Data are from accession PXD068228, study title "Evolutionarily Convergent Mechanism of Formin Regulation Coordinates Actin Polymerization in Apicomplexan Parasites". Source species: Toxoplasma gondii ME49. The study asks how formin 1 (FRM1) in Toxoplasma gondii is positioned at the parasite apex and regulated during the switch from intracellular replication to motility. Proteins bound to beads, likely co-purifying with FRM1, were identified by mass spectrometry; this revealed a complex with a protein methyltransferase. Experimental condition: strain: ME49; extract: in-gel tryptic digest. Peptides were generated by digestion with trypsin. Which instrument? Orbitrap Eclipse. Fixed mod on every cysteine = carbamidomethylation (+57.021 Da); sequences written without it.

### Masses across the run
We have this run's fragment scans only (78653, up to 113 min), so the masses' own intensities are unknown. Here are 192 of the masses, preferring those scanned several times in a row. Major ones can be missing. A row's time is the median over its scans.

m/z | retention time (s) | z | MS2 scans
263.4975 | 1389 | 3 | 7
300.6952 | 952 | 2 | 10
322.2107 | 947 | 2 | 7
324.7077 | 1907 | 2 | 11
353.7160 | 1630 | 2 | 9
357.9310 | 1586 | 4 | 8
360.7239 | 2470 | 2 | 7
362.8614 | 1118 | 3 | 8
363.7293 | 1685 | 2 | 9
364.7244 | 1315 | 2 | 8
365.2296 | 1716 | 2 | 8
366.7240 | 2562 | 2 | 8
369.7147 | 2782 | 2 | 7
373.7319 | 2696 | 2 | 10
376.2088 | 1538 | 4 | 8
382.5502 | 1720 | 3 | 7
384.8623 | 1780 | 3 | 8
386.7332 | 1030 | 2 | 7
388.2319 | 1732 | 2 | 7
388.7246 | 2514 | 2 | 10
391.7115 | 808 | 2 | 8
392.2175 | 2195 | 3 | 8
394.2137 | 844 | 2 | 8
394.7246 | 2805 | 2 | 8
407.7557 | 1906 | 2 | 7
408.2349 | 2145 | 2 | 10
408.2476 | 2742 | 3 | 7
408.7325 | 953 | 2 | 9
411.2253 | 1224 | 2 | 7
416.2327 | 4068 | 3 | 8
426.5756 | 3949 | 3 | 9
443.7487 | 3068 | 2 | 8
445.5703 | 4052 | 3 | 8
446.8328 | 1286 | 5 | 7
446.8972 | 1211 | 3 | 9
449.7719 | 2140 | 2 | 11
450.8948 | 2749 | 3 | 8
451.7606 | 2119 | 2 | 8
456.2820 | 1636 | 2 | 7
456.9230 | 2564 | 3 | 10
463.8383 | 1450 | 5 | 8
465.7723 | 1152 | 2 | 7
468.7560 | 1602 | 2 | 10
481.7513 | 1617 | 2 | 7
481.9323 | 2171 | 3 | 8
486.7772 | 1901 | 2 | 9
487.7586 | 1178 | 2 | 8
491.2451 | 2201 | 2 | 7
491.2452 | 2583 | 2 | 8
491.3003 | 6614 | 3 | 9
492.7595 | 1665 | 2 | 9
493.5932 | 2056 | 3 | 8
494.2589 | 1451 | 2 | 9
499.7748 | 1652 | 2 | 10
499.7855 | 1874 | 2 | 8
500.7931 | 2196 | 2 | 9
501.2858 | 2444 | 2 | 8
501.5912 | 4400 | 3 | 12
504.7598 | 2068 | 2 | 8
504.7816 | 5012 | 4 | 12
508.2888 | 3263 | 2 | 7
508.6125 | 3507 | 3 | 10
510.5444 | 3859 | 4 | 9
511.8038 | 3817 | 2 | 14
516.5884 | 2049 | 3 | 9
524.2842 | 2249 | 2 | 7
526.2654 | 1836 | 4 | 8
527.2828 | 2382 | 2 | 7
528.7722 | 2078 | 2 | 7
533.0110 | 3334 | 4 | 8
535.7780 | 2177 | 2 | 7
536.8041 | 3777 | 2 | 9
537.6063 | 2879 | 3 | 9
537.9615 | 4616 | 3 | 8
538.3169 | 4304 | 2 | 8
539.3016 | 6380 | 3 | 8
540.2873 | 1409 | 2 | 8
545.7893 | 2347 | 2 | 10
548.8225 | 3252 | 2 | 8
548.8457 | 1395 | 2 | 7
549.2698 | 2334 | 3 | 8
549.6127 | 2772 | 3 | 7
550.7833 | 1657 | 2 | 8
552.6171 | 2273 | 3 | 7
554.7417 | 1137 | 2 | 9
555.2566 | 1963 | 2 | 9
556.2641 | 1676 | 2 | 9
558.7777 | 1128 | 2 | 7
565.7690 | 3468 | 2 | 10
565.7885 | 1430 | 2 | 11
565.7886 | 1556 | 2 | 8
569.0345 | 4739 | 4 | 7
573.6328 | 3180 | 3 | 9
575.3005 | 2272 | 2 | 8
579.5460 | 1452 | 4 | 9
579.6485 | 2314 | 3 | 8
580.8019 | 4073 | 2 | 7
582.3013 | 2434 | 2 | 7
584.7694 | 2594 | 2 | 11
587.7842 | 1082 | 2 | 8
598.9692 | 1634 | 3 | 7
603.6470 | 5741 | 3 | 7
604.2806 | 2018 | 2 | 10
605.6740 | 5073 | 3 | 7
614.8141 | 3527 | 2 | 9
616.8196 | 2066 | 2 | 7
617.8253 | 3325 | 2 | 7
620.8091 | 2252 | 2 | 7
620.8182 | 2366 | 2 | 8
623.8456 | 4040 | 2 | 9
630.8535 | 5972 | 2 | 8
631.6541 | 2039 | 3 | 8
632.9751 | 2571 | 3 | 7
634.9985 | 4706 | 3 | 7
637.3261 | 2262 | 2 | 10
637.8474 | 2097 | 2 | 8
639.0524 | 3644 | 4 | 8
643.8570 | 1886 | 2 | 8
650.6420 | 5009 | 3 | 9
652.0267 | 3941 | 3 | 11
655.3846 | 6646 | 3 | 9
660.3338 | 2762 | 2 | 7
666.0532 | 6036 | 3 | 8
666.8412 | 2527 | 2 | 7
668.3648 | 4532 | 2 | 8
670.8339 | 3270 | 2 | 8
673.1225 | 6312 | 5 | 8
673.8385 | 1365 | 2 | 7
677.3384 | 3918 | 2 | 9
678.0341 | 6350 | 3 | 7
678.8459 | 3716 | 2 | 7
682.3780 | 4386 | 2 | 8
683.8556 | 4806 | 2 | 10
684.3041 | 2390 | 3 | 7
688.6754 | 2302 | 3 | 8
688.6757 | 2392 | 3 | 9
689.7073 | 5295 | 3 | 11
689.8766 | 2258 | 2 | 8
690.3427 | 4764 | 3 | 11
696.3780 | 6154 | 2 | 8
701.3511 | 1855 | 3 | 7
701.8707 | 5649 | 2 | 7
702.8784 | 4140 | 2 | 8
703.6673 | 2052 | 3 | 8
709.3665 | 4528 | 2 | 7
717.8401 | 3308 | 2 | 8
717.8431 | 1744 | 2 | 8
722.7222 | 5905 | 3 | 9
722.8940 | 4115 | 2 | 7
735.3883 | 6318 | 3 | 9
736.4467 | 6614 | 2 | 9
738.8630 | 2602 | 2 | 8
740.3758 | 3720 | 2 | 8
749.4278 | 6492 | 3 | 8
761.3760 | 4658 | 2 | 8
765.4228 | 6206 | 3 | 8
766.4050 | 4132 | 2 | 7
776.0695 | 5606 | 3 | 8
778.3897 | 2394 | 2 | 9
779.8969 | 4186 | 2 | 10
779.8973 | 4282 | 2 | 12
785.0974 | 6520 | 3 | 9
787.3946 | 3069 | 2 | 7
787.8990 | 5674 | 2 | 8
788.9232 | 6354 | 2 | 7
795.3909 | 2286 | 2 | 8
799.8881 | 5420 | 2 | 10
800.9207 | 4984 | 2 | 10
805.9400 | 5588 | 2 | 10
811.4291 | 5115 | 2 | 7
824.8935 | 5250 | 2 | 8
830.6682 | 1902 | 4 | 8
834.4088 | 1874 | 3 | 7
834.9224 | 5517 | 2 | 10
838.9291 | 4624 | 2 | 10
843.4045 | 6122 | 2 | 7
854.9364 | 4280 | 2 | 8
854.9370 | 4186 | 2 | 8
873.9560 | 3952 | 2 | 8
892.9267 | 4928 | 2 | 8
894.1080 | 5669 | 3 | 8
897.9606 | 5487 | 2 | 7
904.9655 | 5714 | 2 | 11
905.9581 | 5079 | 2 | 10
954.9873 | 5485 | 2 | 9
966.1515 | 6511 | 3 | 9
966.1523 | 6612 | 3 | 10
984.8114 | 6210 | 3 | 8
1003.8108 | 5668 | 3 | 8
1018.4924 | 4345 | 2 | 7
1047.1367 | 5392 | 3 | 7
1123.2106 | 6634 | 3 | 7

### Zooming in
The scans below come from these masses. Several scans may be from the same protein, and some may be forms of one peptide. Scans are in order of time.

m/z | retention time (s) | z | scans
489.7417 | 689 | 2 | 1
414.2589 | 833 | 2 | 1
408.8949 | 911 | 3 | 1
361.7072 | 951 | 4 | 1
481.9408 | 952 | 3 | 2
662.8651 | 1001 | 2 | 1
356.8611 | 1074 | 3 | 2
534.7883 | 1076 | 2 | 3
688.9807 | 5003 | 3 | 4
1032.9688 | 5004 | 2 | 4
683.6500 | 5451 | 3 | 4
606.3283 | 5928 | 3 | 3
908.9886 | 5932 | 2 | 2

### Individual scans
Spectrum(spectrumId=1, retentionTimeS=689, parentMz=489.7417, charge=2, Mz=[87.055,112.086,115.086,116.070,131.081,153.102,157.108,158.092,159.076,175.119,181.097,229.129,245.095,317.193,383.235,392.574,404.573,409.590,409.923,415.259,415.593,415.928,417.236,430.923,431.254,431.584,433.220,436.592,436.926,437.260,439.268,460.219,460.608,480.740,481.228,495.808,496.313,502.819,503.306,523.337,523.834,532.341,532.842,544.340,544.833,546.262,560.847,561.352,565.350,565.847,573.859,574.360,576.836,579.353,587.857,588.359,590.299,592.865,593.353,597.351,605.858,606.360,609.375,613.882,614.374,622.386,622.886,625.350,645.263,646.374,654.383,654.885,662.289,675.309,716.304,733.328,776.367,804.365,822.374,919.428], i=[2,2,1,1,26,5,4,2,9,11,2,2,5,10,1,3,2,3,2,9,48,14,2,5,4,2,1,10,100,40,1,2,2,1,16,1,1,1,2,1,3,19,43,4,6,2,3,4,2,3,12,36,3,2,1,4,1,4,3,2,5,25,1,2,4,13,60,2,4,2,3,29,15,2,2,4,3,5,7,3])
Matches:
1) RFENDAAR | 90%
Ions assigned: y1 175.12, y3 317.19, y5 546.26, y6 675.31, y7 822.37, b3 433.22, b5 662.29, b6 733.33, b7 804.37, y1-H2O 157.11, y1-NH3 158.09, y2-NH3 229.13, b5-NH3 645.26, b6-NH3 716.30, a7 776.37, precursor-H2O^2 480.74, precursor-NH3^2 481.23, immonium N 87.06, immonium R-NH3 112.09

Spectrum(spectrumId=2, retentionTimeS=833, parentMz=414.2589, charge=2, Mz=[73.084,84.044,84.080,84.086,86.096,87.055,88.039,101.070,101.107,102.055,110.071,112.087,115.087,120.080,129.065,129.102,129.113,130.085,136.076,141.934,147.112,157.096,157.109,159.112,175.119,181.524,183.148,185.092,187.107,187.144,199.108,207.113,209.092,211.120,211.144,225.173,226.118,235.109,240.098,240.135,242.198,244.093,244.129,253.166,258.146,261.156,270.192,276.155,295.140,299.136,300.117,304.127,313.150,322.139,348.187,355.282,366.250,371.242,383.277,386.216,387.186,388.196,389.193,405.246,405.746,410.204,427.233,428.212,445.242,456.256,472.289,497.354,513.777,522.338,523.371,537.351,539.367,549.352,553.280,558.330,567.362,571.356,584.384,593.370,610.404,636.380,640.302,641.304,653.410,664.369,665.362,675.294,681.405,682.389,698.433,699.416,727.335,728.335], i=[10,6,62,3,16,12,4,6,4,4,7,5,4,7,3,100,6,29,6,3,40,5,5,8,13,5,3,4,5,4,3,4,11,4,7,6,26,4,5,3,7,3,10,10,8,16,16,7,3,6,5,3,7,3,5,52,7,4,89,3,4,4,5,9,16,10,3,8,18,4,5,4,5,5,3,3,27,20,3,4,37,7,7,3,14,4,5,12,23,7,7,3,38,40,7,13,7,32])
Matches:
1) RLIPSNK | 99%
Ions assigned: y1 147.11, y2 261.16, y3 348.19, y4 445.24, y5 558.33, b2 270.19, b3 383.28, b5 567.36, b6 681.41, y1-H2O 129.10, y1-NH3 130.09, y2-NH3 244.13, y4-H2O 427.23, y4-NH3 428.21, b2-NH3 253.17, b3-NH3 366.25, b5-H2O 549.35, a1 129.11, a2 242.20, a3 355.28, a5 539.37, a6 653.41, precursor-NH3^2 405.75, PS-CO internal 157.10, IP-CO internal 183.15, PS internal 185.09, IP internal 211.14, PSN internal 299.14, immonium K-NH3 84.08, immonium L/I 86.10, immonium N 87.06, immonium K 101.11, immonium R-NH3 112.09
Probably mixed in: QQVTPVR, 2+, precursor 414.24. Ions: y1 175.12, y3 371.24, y4 472.29, y5 571.36, y6 699.42

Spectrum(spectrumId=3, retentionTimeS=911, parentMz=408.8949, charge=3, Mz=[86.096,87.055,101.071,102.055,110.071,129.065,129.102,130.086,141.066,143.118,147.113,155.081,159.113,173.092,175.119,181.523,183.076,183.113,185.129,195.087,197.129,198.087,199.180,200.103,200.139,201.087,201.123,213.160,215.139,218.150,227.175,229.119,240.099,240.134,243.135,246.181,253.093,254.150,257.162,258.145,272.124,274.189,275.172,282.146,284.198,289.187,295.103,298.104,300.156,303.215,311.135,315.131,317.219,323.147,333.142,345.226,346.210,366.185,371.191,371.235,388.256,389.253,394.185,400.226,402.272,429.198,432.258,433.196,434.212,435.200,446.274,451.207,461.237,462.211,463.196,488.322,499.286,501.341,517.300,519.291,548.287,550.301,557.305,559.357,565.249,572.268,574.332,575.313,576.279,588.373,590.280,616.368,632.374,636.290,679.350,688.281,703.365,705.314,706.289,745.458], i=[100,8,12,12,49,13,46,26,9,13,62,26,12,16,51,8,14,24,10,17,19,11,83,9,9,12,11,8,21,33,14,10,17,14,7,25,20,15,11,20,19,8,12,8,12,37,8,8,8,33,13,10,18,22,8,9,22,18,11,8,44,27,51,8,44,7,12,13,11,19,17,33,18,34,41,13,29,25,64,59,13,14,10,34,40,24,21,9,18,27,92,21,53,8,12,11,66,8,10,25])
Matches:
1) QVDHILSEKR | 99%
Ions assigned: y1 175.12, y2 303.22, y3 432.26, y4 519.29, y5 632.37, y6 745.46, b4-H2O 462.21, b4-NH3 463.20, b5-NH3 576.28, a1 101.07, a2 200.14, immonium L/I 86.10, immonium E 102.06, immonium H 110.07
Probably mixed in: HGAGAGNASVLAAK, 3+, precursor 408.55. Ions: y1 147.11, b2 195.09, y2 218.15, y3 289.19, b4 323.15, b5 394.19, y4 402.27, b6 451.21, y5 501.34, b7 565.25, y6 588.37, b8 636.29

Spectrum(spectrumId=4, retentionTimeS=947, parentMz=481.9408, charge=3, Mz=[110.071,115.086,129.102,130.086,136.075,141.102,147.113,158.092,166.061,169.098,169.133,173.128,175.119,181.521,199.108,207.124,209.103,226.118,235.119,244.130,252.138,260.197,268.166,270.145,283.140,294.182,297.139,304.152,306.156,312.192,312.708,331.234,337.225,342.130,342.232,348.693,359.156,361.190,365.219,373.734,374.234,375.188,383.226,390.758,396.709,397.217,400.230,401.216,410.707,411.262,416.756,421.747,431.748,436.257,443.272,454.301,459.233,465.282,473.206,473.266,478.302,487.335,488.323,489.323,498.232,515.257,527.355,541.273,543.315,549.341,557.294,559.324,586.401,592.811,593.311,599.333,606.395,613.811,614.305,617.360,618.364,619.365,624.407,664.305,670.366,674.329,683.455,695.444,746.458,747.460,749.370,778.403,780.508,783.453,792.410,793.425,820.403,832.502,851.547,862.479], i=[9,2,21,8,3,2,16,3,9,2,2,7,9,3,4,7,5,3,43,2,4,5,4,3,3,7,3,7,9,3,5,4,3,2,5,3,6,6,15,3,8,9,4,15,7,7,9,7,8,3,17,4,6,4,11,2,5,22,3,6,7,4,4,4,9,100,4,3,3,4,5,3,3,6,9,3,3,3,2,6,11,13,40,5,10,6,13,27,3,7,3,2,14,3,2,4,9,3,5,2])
Matches:
1) RKDDPHAPPVAIK | 99%
Ions assigned: y1 147.11, y2 260.20, y3 331.23, y5 527.36, y6 624.41, y6^2 312.71, y7 695.44, y8 832.50, y8^2 416.76, y9^2 465.28, b3 400.23, b4 515.26, b6 749.37, b6^2 375.19, b7 820.40, b7^2 410.71, b8^2 459.23, b10^2 557.29, b11^2 592.81, y1-H2O 129.10, y1-NH3 130.09, b4-NH3 498.23, a7 792.41, AP-CO internal 141.10, AP internal 169.10, PH-CO internal 207.12, HA internal 209.10, PH internal 235.12, KD internal 244.13, PVA internal 268.17, PPV internal 294.18, PHA internal 306.16, KDD internal 359.16, APPV internal 365.22, PPVAI internal 478.30, PHAPPV internal 599.33, immonium H 110.07, b11^2 iso1 593.31

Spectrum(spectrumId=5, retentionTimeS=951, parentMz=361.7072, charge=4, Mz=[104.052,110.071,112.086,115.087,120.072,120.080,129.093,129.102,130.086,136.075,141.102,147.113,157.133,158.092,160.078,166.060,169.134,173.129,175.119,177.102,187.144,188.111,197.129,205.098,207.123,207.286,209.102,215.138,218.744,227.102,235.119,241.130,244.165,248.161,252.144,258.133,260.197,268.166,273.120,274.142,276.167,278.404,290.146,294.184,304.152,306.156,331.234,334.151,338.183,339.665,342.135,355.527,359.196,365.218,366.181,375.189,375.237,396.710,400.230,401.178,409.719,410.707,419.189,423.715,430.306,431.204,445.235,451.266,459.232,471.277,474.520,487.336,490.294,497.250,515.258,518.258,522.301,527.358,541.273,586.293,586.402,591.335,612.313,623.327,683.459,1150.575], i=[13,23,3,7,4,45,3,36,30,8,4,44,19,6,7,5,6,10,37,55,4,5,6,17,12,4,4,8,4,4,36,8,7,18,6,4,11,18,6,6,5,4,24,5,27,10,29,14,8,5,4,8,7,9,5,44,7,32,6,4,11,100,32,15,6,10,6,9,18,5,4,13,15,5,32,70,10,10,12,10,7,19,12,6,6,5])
Same neutral mass as scan 4, at another charge and at about the same time. The peaks in common include that scan's b4, b6^2, b7^2, b8^2, y1, y2, y3 and y5.
Matches:
1) RKDDPHAPPVAIK | 99%
Ions assigned: y1 147.11, y2 260.20, y3 331.23, y4 430.31, y5 527.36, b3 400.23, b4 515.26, b4^2 258.13, b5 612.31, b6^2 375.19, b7^2 410.71, b7^3 274.14, b8^2 459.23, y1-H2O 129.10, y1-NH3 130.09, b4-H2O 497.25, b6-H2O^2 366.18, PVA internal 268.17, PPV internal 294.18, PHA internal 306.16, APPV internal 365.22, immonium H 110.07, immonium R-NH3 112.09

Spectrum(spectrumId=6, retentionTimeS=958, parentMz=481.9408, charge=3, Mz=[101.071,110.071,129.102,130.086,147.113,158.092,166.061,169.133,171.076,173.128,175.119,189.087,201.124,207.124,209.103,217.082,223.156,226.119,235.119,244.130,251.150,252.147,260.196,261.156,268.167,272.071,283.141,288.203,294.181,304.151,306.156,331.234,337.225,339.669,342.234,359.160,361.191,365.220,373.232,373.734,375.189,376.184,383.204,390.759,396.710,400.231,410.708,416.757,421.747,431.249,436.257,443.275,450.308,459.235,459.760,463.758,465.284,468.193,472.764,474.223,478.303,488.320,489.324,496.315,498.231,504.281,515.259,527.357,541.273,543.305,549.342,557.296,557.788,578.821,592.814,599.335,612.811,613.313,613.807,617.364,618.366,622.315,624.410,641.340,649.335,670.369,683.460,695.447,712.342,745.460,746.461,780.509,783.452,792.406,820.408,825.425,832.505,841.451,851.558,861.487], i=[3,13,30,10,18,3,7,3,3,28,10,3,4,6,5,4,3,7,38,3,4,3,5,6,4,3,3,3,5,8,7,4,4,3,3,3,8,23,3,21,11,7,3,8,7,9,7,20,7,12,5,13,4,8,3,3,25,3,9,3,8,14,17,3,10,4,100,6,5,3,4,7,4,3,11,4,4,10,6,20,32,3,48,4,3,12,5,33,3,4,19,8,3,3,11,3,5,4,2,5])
Same precursor as scan 4 and at about the same time. Shared peaks include scan 4's y2, y3, y5, y6, y7, y8, y8^2 and y9^2.
Matches:
1) RKDDPHAPPVAIK | 99%
Ions assigned: y1 147.11, y2 260.20, y3 331.23, y5 527.36, y6 624.41, y7 695.45, y8 832.51, y8^2 416.76, y9^2 465.28, b3 400.23, b4 515.26, b6^2 375.19, b7 820.41, b7^2 410.71, b8^2 459.24, b10^2 557.30, b11^2 592.81, y1-H2O 129.10, y1-NH3 130.09, b3-NH3 383.20, b4-NH3 498.23, PVA internal 268.17, PPV internal 294.18, PHA internal 306.16, KDD internal 359.16, APPV internal 365.22, PPVAI internal 478.30, PHAPPV internal 599.34, immonium H 110.07
Probably mixed in: TDKESLLR, 2+, precursor 481.27. Ions: y1 175.12, b2 217.08, y2 288.20, b4 474.22, y4 488.32, y5 617.36, y6 745.46

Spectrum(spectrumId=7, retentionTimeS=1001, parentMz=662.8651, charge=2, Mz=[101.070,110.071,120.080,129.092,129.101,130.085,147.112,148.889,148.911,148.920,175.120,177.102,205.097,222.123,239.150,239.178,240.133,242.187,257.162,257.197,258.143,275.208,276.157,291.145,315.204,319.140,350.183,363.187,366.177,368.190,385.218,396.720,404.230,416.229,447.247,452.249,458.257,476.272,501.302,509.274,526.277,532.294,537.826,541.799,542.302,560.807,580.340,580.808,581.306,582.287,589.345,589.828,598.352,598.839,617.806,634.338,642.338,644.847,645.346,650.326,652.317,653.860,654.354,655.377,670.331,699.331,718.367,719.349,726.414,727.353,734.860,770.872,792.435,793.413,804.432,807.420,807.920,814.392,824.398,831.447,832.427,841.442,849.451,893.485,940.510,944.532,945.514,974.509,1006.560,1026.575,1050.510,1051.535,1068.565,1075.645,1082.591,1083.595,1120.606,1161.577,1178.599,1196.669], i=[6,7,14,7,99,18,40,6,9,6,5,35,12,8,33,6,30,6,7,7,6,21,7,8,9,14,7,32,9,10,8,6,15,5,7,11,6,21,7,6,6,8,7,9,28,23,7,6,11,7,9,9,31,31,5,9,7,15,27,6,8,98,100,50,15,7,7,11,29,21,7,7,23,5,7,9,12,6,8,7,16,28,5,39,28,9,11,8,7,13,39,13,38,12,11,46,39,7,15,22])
Matches:
1) QKQVDHILSEK | 99%
Ions assigned: y1 147.11, y2 276.16, y3 363.19, y4 476.27, y5 589.35, y6 726.41, y7 841.44, y8 940.51, y9 1068.57, y10 1196.67, y10^2 598.84, b2 257.16, b3 385.22, b7 849.45, b10 1178.60, y1-H2O 129.10, y1-NH3 130.09, y2-H2O 258.14, y4-H2O 458.26, y9-NH3 1051.54, y9-NH3^2 526.28, y10-H2O^2 589.83, b2-H2O 239.15, b2-NH3 240.13, b3-NH3 368.19, b5-H2O 581.31, b5-NH3 582.29, b6-H2O 718.37, b6-NH3 719.35, b7-H2O 831.45, b7-NH3 832.43, b7-H2O^2 416.23, b8-H2O 944.53, b8-NH3 945.51, b10-NH3 1161.58, b10-H2O^2 580.81, a1 101.07, precursor-H2O^2 653.86, precursor-NH3^2 654.35, DHI internal 366.18, immonium H 110.07

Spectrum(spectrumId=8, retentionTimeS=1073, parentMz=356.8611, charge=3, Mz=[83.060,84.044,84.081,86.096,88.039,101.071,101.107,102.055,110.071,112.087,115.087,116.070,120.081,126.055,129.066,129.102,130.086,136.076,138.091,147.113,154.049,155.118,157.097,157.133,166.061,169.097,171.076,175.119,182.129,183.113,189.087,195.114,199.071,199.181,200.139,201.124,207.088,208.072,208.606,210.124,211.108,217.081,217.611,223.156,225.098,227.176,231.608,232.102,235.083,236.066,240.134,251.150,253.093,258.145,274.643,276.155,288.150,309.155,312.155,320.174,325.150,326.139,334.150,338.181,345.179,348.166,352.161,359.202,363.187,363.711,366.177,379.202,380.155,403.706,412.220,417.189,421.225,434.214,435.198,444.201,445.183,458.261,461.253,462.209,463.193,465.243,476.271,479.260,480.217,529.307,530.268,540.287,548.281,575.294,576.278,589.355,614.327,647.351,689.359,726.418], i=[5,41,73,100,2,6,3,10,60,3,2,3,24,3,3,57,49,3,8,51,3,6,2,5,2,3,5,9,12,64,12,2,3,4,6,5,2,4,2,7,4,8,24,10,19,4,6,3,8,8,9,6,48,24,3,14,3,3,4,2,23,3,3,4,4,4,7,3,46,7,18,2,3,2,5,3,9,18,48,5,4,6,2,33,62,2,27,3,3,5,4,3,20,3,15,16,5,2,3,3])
Compared with scan 3, the neutral mass is about 156.10 Da lighter. Moved by the same mass: scan 3's y2 to 147.11 (y1 here), y3 to 276.16 (y2 here), y4 to 363.19 (y3 here), y5 to 476.27 (y4 here), y6 to 589.36 (y5 here).
Matches:
1) QVDHILSEK | 99%
Ions assigned: y1 147.11, y2 276.16, y3 363.19, y4 476.27, y5 589.36, y6 726.42, y6^2 363.71, y7^2 421.23, b4 480.22, y1-H2O 129.10, y1-NH3 130.09, y2-H2O 258.15, y3-H2O 345.18, y4-H2O 458.26, y7-H2O^2 412.22, b2-H2O 210.12, b2-NH3 211.11, b3-H2O 325.15, b4-H2O 462.21, b4-NH3 463.19, b4-H2O^2 231.61, b4-NH3^2 232.10, b5-H2O 575.29, b5-NH3 576.28, b5-H2O^2 288.15, b6-NH3 689.36, a1 101.07, a2 200.14, LS-H2O internal 183.11, SE-CO internal 189.09, SE-H2O internal 199.07, IL-CO internal 199.18, LS internal 201.12, SE internal 217.08, HI-CO internal 223.16, DH-CO internal 225.10, IL internal 227.18, HI internal 251.15, DH internal 253.09, VDH internal 352.16, DHI internal 366.18, VDHI internal 465.24, DHIL internal 479.26, immonium E-H2O 84.04, immonium K-NH3 84.08, immonium L/I 86.10, immonium D 88.04, immonium K 101.11, immonium E 102.06, immonium H 110.07

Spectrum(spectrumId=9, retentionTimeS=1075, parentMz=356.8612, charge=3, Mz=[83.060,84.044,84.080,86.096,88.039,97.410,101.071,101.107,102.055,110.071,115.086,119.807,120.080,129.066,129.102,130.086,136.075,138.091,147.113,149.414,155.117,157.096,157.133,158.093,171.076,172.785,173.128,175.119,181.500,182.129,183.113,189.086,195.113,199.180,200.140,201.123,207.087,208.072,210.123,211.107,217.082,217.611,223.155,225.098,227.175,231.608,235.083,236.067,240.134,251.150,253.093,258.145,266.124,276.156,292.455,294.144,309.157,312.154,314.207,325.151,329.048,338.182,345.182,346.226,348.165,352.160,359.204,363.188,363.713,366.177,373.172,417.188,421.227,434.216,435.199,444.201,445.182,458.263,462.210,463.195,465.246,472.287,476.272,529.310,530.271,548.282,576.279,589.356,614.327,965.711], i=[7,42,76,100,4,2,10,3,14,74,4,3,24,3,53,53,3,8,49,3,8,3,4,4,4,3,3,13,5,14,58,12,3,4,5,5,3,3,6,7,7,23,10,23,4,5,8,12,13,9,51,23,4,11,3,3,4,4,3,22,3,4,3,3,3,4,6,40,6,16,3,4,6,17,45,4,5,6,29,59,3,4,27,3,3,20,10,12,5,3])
The same precursor as scan 8 and at about the same time. The peaks in common include that scan's y1, y2, y3, y4, y5, y6^2 and y7^2.
Matches:
1) QVDHILSEK | 99%
Ions assigned: y1 147.11, y2 276.16, y3 363.19, y4 476.27, y5 589.36, y6^2 363.71, y7^2 421.23, y1-H2O 129.10, y1-NH3 130.09, y2-H2O 258.15, y4-H2O 458.26, b2-H2O 210.12, b2-NH3 211.11, b3-H2O 325.15, b4-H2O 462.21, b4-NH3 463.20, b4-H2O^2 231.61, b5-NH3 576.28, a1 101.07, a2 200.14, LS-CO internal 173.13, LS-H2O internal 183.11, SE-CO internal 189.09, IL-CO internal 199.18, LS internal 201.12, SE internal 217.08, HI-CO internal 223.16, DH-CO internal 225.10, IL internal 227.18, HI internal 251.15, DH internal 253.09, ILS internal 314.21, VDH internal 352.16, DHI internal 366.18, VDHI internal 465.25, immonium E-H2O 84.04, immonium K-NH3 84.08, immonium L/I 86.10, immonium D 88.04, immonium K 101.11, immonium E 102.06, immonium H 110.07

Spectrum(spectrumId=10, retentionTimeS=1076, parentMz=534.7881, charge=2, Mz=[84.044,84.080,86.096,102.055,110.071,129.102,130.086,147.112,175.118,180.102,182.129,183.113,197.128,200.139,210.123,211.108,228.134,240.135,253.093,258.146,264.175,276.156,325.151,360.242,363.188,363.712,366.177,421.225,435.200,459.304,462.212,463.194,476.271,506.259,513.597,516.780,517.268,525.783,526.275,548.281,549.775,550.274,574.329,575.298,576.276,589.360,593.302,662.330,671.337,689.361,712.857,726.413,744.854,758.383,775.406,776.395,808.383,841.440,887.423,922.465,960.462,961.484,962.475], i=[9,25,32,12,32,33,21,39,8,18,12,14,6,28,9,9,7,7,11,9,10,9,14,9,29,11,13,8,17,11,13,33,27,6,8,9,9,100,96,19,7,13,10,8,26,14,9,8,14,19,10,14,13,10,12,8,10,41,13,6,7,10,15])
The same neutral mass as scan 9, in a different charge state and at about the same time. The peaks in common include that scan's y1, y2, y3, y4, y5, y6^2 and y7^2.
Matches:
1) QVDHILSEK | 99%
Ions assigned: y1 147.11, y2 276.16, y3 363.19, y4 476.27, y5 589.36, y6 726.41, y6^2 363.71, y7 841.44, y7^2 421.23, b2 228.13, b5 593.30, b8 922.47, y1-H2O 129.10, y1-NH3 130.09, y2-H2O 258.15, b2-H2O 210.12, b2-NH3 211.11, b3-H2O 325.15, b4-H2O 462.21, b4-NH3 463.19, b5-H2O 575.30, b5-NH3 576.28, b6-NH3 689.36, b7-H2O 775.41, b7-NH3 776.40, a2 200.14, precursor-H2O^2 525.78, precursor-NH3^2 526.28, DH internal 253.09, DHI internal 366.18, immonium E-H2O 84.04, immonium K-NH3 84.08, immonium L/I 86.10, immonium E 102.06, immonium H 110.07

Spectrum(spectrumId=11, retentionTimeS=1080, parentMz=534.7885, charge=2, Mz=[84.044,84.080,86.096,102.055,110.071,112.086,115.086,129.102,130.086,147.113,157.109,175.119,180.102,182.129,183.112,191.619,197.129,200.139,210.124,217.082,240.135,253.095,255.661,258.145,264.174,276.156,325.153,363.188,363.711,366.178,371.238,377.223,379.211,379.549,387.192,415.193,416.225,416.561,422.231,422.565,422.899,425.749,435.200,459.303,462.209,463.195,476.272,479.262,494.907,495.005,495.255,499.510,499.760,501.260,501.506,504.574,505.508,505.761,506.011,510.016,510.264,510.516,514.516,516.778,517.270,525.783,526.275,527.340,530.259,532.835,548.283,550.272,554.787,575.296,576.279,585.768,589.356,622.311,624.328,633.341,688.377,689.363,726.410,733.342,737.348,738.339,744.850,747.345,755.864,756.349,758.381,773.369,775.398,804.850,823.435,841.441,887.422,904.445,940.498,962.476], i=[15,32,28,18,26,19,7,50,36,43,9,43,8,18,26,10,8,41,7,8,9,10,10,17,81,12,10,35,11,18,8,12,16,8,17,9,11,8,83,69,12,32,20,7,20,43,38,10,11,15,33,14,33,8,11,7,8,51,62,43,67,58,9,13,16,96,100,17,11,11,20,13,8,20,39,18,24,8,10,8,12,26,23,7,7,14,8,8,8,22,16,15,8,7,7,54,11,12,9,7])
Same neutral mass as scan 9, in a different charge state and at about the same time. Shared peaks include scan 9's y1, y2, y3, y4, y5 and y6^2.
Matches:
1) QVDHILSEK | 99%
Ions assigned: y1 147.11, y2 276.16, y3 363.19, y4 476.27, y5 589.36, y6 726.41, y6^2 363.71, y7 841.44, y1-H2O 129.10, y1-NH3 130.09, y2-H2O 258.15, y7-H2O 823.44, b2-H2O 210.12, b3-H2O 325.15, b4-H2O 462.21, b4-NH3 463.20, b5-H2O 575.30, b5-NH3 576.28, b6-H2O 688.38, b6-NH3 689.36, b8-H2O 904.45, a2 200.14, precursor-H2O^2 525.78, precursor-NH3^2 526.28, DHI internal 366.18, DHIL internal 479.26, immonium E-H2O 84.04, immonium K-NH3 84.08, immonium L/I 86.10, immonium E 102.06, immonium H 110.07

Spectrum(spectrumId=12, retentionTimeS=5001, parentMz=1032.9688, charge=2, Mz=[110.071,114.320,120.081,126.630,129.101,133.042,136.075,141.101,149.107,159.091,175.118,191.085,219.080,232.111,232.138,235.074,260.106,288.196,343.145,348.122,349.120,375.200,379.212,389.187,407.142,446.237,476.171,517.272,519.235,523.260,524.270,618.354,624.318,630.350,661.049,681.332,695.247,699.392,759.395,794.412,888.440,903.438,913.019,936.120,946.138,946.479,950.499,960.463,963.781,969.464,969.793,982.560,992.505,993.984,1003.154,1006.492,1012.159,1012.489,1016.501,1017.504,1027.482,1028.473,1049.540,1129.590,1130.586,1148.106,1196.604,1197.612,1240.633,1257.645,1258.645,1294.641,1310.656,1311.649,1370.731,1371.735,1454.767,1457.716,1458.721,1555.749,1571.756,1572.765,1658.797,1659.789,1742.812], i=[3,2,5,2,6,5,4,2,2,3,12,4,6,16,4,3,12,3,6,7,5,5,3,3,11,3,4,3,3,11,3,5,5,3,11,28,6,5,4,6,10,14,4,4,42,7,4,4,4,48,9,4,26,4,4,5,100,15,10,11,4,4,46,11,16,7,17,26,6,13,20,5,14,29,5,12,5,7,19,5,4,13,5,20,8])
Matches:
1) CVM[+15.9949]SNFNFGPTLGTGSFGR | 99%
Ions assigned: y1 175.12, y2 232.14, y3 379.21, y5 523.26, y6 624.32, y7 681.33, y8 794.41, y10 992.51, y11 1049.54, y12 1196.60, y13 1310.66, y14 1457.72, y15 1571.76, y16 1658.80, b2 260.11, b3 407.14, b3-CH4SO 343.15, b4-H2O 476.17, a1 133.04, a2 232.11, M[+15.9949]SN internal 349.12, immonium F 120.08

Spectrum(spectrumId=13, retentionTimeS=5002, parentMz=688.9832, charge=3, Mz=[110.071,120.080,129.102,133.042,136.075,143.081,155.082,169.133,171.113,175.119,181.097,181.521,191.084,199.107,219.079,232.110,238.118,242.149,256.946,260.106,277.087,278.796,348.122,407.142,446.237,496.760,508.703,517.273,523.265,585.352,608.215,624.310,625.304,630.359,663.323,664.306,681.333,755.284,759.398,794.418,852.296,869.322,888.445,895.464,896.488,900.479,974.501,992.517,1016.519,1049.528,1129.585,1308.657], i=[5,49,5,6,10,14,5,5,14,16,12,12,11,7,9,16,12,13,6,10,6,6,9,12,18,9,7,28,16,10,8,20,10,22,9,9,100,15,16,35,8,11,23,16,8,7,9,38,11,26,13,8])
The same neutral mass as scan 12, at another charge and at about the same time. The peaks in common include that scan's b3, y1, y5, y6, y7, y8, y10 and y11.
Matches:
1) CVM[+15.9949]SNFNFGPTLGTGSFGR | 99%
Ions assigned: y1 175.12, y5 523.27, y6 624.31, y7 681.33, y8 794.42, y9 895.46, y10 992.52, y10^2 496.76, y11 1049.53, b2 260.11, b3 407.14, b5 608.22, b6 755.28, b7 869.32, y7-H2O 663.32, y7-NH3 664.31, y10-H2O 974.50, b7-NH3 852.30, a1 133.04, a2 232.11, GP internal 155.08, LG internal 171.11, PT-H2O internal 181.10, PT internal 199.11, immonium F 120.08

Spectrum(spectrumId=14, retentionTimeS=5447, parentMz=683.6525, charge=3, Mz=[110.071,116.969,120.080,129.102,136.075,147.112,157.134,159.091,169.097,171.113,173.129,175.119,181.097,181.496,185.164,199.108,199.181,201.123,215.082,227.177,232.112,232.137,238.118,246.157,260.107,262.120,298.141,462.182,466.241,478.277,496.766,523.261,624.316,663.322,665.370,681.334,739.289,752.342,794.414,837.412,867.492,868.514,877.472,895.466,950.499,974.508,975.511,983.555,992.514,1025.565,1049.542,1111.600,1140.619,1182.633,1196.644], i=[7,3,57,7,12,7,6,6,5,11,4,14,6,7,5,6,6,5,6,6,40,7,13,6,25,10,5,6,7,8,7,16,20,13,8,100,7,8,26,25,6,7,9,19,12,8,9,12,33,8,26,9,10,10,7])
Relative to scan 12, this peptide measures about 15.99 Da lighter. Shared peaks include scan 12's y1, y2, y5, y6, y7, y8, y10 and y11.
Matches:
1) CVMSNFNFGPTLGTGSFGR | 99%
Ions assigned: y1 175.12, y2 232.14, y4 466.24, y5 523.26, y6 624.32, y7 681.33, y8 794.41, y9 895.47, y10 992.51, y10^2 496.77, y11 1049.54, b2 260.11, b6 739.29, y7-H2O 663.32, y10-H2O 974.51, a2 232.11, LG internal 171.11, PT-H2O internal 181.10, PT internal 199.11, NF internal 262.12, immonium F 120.08, y10-H2O iso1 975.51

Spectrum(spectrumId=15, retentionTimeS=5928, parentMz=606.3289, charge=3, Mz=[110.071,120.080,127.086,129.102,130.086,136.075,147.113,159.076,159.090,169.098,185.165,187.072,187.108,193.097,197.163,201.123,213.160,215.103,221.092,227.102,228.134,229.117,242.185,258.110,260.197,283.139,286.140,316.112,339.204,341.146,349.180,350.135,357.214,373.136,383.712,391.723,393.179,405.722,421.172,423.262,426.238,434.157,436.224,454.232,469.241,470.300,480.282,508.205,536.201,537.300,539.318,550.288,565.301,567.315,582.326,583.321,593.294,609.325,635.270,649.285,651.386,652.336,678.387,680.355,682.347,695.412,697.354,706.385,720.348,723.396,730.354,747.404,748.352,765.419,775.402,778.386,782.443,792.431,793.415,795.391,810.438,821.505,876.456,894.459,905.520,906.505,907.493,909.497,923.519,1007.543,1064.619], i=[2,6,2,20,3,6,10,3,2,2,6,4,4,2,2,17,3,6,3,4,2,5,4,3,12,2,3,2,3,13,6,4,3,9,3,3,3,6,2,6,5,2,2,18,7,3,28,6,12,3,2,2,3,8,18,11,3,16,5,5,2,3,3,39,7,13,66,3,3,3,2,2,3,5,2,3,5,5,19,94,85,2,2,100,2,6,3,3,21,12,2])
Matches:
1) DLKPENLLVDAEGYLK | 99%
Ions assigned: y1 147.11, y2 260.20, y3 423.26, y4 480.28, y5 609.33, y6 680.36, y7 795.39, y8 894.46, y9 1007.54, b2 229.12, b3 357.21, b6 697.35, b6^2 349.18, b7 810.44, b7^2 405.72, b8 923.52, y1-H2O 129.10, y1-NH3 130.09, y2-H2O 242.19, y8-H2O 876.46, b3-H2O 339.20, b5-H2O 565.30, b7-H2O 792.43, b7-NH3 793.42, b8-H2O 905.52, b8-NH3 906.51, a2 201.12, a7 782.44, DA-CO internal 159.08, LV-CO internal 185.17, DA internal 187.07, VD-CO internal 187.11, GY-CO internal 193.10, LV internal 213.16, VD internal 215.10, GY internal 221.09, PE internal 227.10, NL internal 228.13, AEG internal 258.11, VDA internal 286.14, DAE internal 316.11, PEN internal 341.15, EGY internal 350.14, DAEG internal 373.14, AEGY internal 421.17, PENL internal 454.23, KPEN internal 469.24, PENLL internal 567.32, immonium Y 136.08

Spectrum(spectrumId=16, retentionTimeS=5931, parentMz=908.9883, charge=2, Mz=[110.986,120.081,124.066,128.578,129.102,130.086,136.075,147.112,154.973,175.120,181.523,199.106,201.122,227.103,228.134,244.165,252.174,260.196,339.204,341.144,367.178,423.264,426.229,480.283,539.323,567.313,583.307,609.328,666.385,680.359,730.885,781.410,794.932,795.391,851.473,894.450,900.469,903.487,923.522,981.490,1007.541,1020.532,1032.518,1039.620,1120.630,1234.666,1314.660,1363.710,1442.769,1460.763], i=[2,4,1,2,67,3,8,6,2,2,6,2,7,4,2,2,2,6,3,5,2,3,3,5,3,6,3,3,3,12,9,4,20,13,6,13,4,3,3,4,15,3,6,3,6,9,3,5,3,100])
The same neutral mass as scan 15, at another charge and at about the same time. Recurring here: that scan's y2, y3, y4, y5, y6, y7, y8 and y9.
Matches:
1) DLKPENLLVDAEGYLK | 99%
Ions assigned: y1 147.11, y2 260.20, y3 423.26, y4 480.28, y5 609.33, y6 680.36, y7 795.39, y8 894.45, y9 1007.54, y10 1120.63, y11 1234.67, y12 1363.71, y13 1460.76, y13^2 730.89, y14^2 794.93, y15^2 851.47, b5 583.31, b8 923.52, y1-H2O 129.10, y1-NH3 130.09, y13-H2O 1442.77, b3-H2O 339.20, a2 201.12, precursor-NH3^2 900.47, PE-CO internal 199.11, PE internal 227.10, NL internal 228.13, PEN internal 341.14, PENLL internal 567.31, PENLLV internal 666.39, immonium Y 136.08

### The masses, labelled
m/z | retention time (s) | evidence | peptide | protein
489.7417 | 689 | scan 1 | RFENDAAR | AGC kinase (A0A125YVN4)
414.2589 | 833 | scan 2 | RLIPSNK | AGC kinase (A0A125YVN4)
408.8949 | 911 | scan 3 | QVDHILSEKR | AGC kinase (A0A125YVN4)
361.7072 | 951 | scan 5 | RKDDPHAPPVAIK | AGC kinase (A0A125YVN4)
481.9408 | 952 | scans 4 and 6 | RKDDPHAPPVAIK | AGC kinase (A0A125YVN4)
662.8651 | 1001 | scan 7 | QKQVDHILSEK | AGC kinase (A0A125YVN4)
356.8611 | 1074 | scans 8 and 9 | QVDHILSEK | AGC kinase (A0A125YVN4)
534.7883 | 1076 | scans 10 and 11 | QVDHILSEK | AGC kinase (A0A125YVN4)
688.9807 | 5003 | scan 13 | CVM[+15.9949]SNFNFGPTLGTGSFGR | AGC kinase (A0A125YVN4)
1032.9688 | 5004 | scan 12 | CVM[+15.9949]SNFNFGPTLGTGSFGR | AGC kinase (A0A125YVN4)
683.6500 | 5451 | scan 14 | CVMSNFNFGPTLGTGSFGR | AGC kinase (A0A125YVN4)
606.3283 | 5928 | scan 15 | DLKPENLLVDAEGYLK | AGC kinase (A0A125YVN4)
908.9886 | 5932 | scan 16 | DLKPENLLVDAEGYLK | AGC kinase (A0A125YVN4)

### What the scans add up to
- Scans 1, 2, 3, 4, 5, 6, 7, 8, 9, 10, 11, 12, 13, 14, 15 and 16: 8 peptides of AGC kinase (TGME49_226030, A0A125YVN4). These scans cover residues 6-12, 29-47, 53-65, 75-86, 130-137 and 159-174 of its 343 residues.